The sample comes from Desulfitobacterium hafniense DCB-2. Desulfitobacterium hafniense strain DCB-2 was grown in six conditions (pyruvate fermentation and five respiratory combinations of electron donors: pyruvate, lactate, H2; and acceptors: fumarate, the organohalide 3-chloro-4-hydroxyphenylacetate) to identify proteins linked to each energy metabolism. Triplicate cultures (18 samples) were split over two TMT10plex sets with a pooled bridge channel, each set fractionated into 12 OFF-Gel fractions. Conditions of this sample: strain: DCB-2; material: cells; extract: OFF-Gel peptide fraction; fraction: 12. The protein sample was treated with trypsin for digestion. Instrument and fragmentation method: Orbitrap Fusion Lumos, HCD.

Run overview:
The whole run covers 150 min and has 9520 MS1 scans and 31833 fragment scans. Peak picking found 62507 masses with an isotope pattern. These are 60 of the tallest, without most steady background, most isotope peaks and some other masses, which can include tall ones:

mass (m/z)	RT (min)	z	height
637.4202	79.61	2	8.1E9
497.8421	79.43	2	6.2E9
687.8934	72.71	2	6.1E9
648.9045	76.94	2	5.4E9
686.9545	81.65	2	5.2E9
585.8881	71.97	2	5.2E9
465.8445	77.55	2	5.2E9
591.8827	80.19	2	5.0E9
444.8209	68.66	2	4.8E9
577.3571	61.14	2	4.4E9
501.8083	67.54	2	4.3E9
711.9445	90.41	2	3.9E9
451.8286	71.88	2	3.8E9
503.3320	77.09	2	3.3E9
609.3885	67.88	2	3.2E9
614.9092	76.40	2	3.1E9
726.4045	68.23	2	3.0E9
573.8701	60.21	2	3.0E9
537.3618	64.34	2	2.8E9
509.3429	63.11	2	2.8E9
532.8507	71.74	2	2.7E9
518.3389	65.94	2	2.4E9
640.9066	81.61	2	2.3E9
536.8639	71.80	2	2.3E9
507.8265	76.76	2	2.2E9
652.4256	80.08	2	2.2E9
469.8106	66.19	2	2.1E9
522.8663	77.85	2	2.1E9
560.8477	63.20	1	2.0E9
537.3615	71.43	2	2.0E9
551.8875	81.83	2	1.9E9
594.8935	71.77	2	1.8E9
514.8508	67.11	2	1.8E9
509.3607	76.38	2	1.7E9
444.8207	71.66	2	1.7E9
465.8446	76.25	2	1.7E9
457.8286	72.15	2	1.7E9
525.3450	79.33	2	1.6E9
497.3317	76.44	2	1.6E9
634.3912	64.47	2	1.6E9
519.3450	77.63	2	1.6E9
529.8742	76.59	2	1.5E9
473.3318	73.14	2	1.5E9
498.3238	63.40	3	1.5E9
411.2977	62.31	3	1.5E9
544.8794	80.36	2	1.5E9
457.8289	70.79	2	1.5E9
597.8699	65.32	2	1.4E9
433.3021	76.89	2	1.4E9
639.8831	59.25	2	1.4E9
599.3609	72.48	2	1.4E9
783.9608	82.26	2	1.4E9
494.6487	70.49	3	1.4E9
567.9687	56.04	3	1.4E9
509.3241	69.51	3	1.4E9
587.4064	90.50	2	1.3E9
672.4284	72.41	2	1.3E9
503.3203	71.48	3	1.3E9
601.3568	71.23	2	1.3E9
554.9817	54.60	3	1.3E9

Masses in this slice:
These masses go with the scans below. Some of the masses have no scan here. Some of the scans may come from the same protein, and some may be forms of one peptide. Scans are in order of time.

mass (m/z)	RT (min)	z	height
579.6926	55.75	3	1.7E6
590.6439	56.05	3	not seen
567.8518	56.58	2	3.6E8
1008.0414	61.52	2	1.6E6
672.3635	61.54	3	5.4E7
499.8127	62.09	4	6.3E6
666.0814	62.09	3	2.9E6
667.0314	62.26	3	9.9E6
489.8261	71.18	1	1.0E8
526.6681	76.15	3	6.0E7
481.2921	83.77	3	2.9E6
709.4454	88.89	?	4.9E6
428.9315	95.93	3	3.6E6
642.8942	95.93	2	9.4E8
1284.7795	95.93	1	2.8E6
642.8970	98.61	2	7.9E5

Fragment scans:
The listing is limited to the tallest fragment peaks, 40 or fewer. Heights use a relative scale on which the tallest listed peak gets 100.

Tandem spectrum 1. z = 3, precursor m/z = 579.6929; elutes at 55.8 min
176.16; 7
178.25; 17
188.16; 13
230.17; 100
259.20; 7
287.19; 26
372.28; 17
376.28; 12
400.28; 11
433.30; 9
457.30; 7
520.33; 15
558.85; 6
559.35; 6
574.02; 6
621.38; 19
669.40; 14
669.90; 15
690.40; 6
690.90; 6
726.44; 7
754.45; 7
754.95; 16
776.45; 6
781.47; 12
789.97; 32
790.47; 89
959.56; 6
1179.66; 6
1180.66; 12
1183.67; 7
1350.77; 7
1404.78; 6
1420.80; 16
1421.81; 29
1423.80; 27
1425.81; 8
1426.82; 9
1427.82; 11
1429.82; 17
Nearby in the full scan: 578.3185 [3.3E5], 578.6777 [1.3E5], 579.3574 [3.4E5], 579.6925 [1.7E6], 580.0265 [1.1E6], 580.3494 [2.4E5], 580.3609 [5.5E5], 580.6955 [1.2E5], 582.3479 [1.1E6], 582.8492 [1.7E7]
Top candidate: (tmt)-GIGSGTGK(tmt)TSGK(tmt) (confidence 99%)
Marked peaks: y1 at 376.28, y2 at 433.30, y3 at 520.33, y4 at 621.38, y10(2+) at 669.40, b1 at 287.19, b2 at 400.28, b3 at 457.30, b8(2+) at 558.85, a1 at 259.20, a2 at 372.28, cleaved tag at 230.17, b8(2+) isotope at 559.35, y10(2+) isotope at 669.90

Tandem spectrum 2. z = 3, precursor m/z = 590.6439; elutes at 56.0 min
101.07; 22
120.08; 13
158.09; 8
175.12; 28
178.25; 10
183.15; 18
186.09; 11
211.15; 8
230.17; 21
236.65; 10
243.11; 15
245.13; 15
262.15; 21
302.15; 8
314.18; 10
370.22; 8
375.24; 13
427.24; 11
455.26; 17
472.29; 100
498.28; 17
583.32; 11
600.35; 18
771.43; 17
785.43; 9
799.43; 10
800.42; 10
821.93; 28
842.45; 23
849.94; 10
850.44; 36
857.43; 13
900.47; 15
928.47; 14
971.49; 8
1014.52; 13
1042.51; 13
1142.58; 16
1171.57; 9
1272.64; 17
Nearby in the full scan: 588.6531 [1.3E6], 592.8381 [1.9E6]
Top candidate: AGGGVRPGFEGGQQPLSR (confidence 99%)
Marked peaks: y1 at 175.12, y2 at 262.15, y3 at 375.24, y4 at 472.29, y4(2+) at 236.65, y5 at 600.35, y7 at 785.43, y8 at 842.45, y9 at 971.49, y12 at 1272.64, y17(2+) at 849.94, b3 at 186.09, b4 at 243.11, b6 at 498.28, b9 at 799.43, b10 at 928.47, b12 at 1042.51, y2-17 at 245.13, y4-17 at 455.26, y5-17 at 583.32, a2 at 101.07, a3 at 158.09, a9 at 771.43, a10 at 900.47, a12 at 1014.52, internal-PL-28 at 183.15, internal-PL at 211.15, internal-PGF at 302.15, internal-GGVR at 370.22, imm(F) at 120.08

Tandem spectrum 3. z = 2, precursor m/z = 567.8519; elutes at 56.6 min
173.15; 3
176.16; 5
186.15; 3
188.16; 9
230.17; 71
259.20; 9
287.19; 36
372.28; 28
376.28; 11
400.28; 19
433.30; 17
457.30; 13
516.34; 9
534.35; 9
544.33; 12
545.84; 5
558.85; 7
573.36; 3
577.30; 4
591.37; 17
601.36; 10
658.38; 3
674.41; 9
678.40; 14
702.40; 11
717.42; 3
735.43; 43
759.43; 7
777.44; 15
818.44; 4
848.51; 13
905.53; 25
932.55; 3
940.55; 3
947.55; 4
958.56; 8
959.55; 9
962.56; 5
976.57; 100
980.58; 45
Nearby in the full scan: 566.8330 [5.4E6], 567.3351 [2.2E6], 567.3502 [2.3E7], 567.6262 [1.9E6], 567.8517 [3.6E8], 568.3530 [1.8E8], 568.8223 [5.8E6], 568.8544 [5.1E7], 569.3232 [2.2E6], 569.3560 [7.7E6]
Compared with scan 1, this peptide measures about 602.37 Da lighter. Recurring here: that scan's b1, b2, b3, y1 and y2.
Top candidate: (tmt)-GIGSGTGK(tmt) (confidence 99%)
Marked peaks: y1 at 376.28, y2 at 433.30, y3 at 534.35, y4 at 591.37, y5 at 678.40, y6 at 735.43, y7 at 848.51, b1 at 287.19, b2 at 400.28, b3 at 457.30, b4 at 544.33, b5 at 601.36, b6 at 702.40, b7 at 759.43, y3-18 at 516.34, y4-18 at 573.36, y6-18 at 717.42, a1 at 259.20, a2 at 372.28, a6 at 674.41, precursor-18(2+) at 558.85, cleaved tag at 230.17

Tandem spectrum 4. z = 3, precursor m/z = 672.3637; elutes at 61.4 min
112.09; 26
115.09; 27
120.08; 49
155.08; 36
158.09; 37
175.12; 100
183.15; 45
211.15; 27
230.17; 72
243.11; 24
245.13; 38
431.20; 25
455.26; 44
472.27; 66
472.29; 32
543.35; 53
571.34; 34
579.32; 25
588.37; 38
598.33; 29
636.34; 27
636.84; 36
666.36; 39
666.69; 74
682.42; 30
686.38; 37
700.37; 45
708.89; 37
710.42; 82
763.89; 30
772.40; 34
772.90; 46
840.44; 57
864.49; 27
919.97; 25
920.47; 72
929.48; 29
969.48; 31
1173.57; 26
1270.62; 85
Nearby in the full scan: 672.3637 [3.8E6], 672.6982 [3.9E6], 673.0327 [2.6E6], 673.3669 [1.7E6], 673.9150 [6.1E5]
Top candidate: no peptide assigned

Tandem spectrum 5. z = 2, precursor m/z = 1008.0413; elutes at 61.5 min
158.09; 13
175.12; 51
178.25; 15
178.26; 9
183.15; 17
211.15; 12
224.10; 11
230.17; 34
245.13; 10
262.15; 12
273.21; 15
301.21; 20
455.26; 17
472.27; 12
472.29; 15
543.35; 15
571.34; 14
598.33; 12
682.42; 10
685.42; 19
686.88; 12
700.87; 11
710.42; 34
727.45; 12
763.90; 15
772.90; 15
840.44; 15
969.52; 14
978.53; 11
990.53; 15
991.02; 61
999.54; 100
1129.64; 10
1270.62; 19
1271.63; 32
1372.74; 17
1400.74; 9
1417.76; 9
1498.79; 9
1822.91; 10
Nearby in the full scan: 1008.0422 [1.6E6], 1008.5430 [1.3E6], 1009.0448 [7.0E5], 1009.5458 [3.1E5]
Top candidate: (tmt)-AGGGVRP(ox)GFEGGQQPLSR (confidence 40%)
Marked peaks: y1 at 175.12, y2 at 262.15, y4 at 472.29, b1 at 301.21, b4 at 472.27, b5 at 571.34, b6 at 727.45, y1-17 at 158.09, y2-17 at 245.13, y4-17 at 455.26, b6-17 at 710.42, a1 at 273.21, a5 at 543.35, precursor-17(2+) at 999.54, internal-PL-28 at 183.15, internal-PL at 211.15, cleaved tag at 230.17

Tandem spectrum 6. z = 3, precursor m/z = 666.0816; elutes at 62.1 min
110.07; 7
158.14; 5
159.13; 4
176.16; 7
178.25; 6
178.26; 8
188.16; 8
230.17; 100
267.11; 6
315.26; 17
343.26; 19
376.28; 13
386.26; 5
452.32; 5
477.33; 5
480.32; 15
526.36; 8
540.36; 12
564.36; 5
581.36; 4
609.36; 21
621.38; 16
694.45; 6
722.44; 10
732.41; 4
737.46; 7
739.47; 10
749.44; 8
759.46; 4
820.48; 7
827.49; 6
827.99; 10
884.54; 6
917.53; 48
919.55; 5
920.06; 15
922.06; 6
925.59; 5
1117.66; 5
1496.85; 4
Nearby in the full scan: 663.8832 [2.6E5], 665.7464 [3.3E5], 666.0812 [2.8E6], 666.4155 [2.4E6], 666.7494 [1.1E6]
Top candidate: (tmt)-LHELK(tmt)PAQGSTK(tmt) (confidence 99%)
Marked peaks: y1 at 376.28, y2 at 477.33, y3 at 564.36, y4 at 621.38, y5 at 749.44, y6 at 820.48, y7 at 917.53, y9(2+) at 694.45, y11(2+) at 827.49, b1 at 343.26, b2 at 480.32, b3 at 609.36, b4 at 722.44, b5(2+) at 540.36, y5-17 at 732.41, a1 at 315.26, a2 at 452.32, a3 at 581.36, internal-HE at 267.11, internal-K(tmt)PA at 526.36, internal-HELK(tmt) at 737.46, imm(H) at 110.07, cleaved tag at 230.17, y11(2+) isotope at 827.99

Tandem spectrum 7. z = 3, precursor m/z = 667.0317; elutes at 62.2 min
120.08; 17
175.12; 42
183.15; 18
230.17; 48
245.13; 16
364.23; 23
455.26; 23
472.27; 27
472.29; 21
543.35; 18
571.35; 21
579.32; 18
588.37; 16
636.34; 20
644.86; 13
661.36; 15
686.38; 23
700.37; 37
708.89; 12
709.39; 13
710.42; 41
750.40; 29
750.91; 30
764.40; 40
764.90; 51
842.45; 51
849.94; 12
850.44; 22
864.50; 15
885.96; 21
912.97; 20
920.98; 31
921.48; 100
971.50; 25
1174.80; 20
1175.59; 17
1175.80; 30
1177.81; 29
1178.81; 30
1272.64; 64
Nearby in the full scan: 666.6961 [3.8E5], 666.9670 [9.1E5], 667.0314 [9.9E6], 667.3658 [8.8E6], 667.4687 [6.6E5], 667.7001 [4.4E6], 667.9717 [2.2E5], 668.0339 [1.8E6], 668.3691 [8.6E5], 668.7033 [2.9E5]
Relative to scan 2, the neutral mass is about 229.16 Da heavier. Recurring here: that scan's y1, y4, y8, y9, y12 and y17(2+). Shifted by that mass: scan 2's b4 to 472.27.
Top candidate: (tmt)-AGGGVRPGFEGGQQPLSR (confidence 99%)
Marked peaks: y1 at 175.12, y4 at 472.29, y8 at 842.45, y9 at 971.50, y11 at 1175.59, y12 at 1272.64, y17(2+) at 849.94, b4 at 472.27, b5 at 571.35, b6(2+) at 364.23, b10(2+) at 579.32, b12(2+) at 636.34, b13(2+) at 700.37, b14(2+) at 764.40, y2-17 at 245.13, y4-17 at 455.26, b6-17 at 710.42, b8-17 at 864.50, a5 at 543.35, precursor-17(3+) at 661.36, imm(F) at 120.08, cleaved tag at 230.17, b14(2+) isotope at 764.90, y17(2+) isotope at 850.44

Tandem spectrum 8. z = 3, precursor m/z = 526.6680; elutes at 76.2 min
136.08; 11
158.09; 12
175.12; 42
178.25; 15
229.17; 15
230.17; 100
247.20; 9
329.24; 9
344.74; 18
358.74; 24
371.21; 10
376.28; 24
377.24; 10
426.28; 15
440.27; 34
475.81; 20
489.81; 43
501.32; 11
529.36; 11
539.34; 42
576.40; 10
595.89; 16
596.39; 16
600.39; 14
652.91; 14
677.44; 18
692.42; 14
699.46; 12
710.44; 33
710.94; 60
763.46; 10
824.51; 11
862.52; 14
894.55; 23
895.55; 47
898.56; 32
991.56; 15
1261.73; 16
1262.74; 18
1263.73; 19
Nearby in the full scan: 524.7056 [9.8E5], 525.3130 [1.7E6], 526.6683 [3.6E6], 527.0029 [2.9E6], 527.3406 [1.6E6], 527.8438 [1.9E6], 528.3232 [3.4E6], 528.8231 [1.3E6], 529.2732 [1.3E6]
Top candidate: (tmt)-K(tmt)EYVVLNVR (confidence 99%)
Marked peaks: y1 at 175.12, y4 at 501.32, y5 at 600.39, y6 at 699.46, y7 at 862.52, y8 at 991.56, b2(2+) at 358.74, b3(2+) at 440.27, b4(2+) at 489.81, b5(2+) at 539.34, b6(2+) at 595.89, b7(2+) at 652.91, y1-17 at 158.09, y3-17 at 371.21, internal-VVLN at 426.28, imm(Y) at 136.08, cleaved tag at 230.17, b6(2+) isotope at 596.39

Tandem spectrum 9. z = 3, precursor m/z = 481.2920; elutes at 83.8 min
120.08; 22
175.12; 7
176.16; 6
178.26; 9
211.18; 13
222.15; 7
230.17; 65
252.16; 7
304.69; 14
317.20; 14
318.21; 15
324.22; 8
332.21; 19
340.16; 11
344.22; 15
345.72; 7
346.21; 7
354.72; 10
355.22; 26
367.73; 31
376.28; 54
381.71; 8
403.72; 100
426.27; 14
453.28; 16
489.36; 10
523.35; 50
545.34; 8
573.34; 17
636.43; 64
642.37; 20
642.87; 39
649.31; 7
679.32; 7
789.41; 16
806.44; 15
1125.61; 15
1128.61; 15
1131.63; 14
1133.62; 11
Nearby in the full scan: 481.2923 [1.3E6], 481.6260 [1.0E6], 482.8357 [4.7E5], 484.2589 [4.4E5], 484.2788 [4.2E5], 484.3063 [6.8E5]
Top candidate: (tmt)-RGFTN(deam)IFK(tmt) (confidence 95%)
Marked peaks: y1 at 376.28, y2 at 523.35, y3 at 636.43, b2(2+) at 222.15, b4(2+) at 346.21, b5 at 806.44, b5(2+) at 403.72, b2-17 at 426.27, b3-17 at 573.34, b5-17 at 789.41, imm(F) at 120.08, cleaved tag at 230.17

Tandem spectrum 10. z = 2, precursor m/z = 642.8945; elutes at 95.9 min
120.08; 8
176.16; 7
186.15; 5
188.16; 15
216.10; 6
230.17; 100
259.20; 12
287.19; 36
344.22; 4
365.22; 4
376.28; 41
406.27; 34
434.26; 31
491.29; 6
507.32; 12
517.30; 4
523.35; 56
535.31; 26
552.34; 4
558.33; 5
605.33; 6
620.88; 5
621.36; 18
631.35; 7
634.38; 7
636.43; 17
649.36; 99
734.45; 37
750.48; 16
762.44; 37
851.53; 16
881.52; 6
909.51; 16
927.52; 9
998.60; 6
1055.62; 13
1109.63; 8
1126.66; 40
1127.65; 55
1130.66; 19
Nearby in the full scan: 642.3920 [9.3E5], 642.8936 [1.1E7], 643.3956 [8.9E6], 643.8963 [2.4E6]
Against scan 9, the neutral mass is about 157.08 Da lighter. Recurring here: scan 9's y1, y2 and y3. Shifted by that mass: scan 9's b5 to 649.36 (b4 here).
Top candidate: (tmt)-GFTNIFK(tmt) (confidence 99%)
Marked peaks: y1 at 376.28, y2 at 523.35, y3 at 636.43, y4 at 750.48, y5 at 851.53, y6 at 998.60, b1 at 287.19, b2 at 434.26, b3 at 535.31, b4 at 649.36, b5 at 762.44, b6 at 909.51, y6-17(2+) at 491.29, b3-18 at 517.30, b4-18 at 631.35, a1 at 259.20, a2 at 406.27, a3 at 507.32, a4 at 621.36, a5 at 734.45, a6 at 881.52, precursor-17(2+) at 634.38, internal-TN at 216.10, imm(F) at 120.08, cleaved tag at 230.17

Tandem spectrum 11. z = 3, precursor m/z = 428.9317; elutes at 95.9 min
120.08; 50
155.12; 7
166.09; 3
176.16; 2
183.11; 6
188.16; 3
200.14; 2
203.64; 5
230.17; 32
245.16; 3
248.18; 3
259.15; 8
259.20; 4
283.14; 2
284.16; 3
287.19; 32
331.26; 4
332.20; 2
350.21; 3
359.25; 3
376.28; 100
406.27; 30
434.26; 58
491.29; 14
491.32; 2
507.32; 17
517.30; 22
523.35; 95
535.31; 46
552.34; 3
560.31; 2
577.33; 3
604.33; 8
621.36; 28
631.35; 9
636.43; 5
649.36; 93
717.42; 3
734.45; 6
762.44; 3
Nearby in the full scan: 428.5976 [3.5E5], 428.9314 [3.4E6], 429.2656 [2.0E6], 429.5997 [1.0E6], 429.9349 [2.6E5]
The same neutral mass as scan 10, in a different charge state and at about the same time. The peaks in common include that scan's b1, b2, b3, b4, b5, y1, y2 and y3.
Top candidate: (tmt)-GFTNIFK(tmt) (confidence 99%)
Marked peaks: y1 at 376.28, y2 at 523.35, y3 at 636.43, b1 at 287.19, b2 at 434.26, b3 at 535.31, b4 at 649.36, b5 at 762.44, y1-17 at 359.25, y6-17(2+) at 491.29, b3-18 at 517.30, b4-18 at 631.35, a1 at 259.20, a2 at 406.27, a3 at 507.32, a4 at 621.36, a5 at 734.45, imm(F) at 120.08, cleaved tag at 230.17

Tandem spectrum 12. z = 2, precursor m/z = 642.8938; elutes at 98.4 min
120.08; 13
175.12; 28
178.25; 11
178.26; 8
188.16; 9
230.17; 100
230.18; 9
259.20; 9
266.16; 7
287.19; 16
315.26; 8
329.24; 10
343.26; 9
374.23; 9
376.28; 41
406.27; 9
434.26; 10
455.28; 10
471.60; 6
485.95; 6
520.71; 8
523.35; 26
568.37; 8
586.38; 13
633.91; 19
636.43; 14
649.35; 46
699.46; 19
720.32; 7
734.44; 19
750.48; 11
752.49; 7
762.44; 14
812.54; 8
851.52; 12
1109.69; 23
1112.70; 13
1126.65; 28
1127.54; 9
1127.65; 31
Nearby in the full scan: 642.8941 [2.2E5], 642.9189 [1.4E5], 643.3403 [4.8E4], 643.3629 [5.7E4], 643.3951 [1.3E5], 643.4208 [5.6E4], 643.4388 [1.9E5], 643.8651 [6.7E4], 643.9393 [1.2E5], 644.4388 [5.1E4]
Same neutral mass as scan 11, at another charge, but 2 min later. Shared peaks include scan 11's b1, b2, b4, b5, y1, y2 and y3.
Top candidate: (tmt)-GFTNIFK(tmt) (confidence 99%)
Marked peaks: y1 at 376.28, y2 at 523.35, y3 at 636.43, y4 at 750.48, y5 at 851.52, b1 at 287.19, b2 at 434.26, b4 at 649.35, b5 at 762.44, a1 at 259.20, a2 at 406.27, a5 at 734.44, imm(F) at 120.08, cleaved tag at 230.17

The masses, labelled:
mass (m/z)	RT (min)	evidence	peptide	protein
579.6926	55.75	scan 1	(tmt)-GIGSGTGK(tmt)TSGK(tmt)	rplO
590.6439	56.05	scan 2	AGGGVRPGFEGGQQPLSR	rplO
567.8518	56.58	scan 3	(tmt)-GIGSGTGK(tmt)	rplO
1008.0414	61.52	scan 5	(tmt)-AGGGVRP(ox)GFEGGQQPLSR (only a guess)	rplO, if the peptide is right
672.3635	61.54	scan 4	unassigned	-
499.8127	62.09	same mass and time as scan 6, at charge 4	(tmt)-LHELK(tmt)PAQGSTK(tmt)	rplO
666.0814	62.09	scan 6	(tmt)-LHELK(tmt)PAQGSTK(tmt)	rplO
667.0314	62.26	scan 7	(tmt)-AGGGVRPGFEGGQQPLSR	rplO
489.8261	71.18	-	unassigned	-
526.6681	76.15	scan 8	(tmt)-K(tmt)EYVVLNVR	rplO
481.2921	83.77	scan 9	(tmt)-RGFTN(deam)IFK(tmt)	rplO
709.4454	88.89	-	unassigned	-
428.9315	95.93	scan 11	(tmt)-GFTNIFK(tmt)	rplO
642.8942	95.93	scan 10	(tmt)-GFTNIFK(tmt)	rplO
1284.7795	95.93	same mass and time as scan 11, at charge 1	(tmt)-GFTNIFK(tmt)	rplO
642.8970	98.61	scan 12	(tmt)-GFTNIFK(tmt)	rplO

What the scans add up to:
- Scans 1, 2, 3, 6, 7, 8, 9, 10, 11 and 12: 7 peptides of Large ribosomal subunit protein uL15 (rplO, B8G1Y5). These scans cover residues 3-14, 22-33, 42-59 and 64-80 of its 147 residues. Scan 5 may belong here too.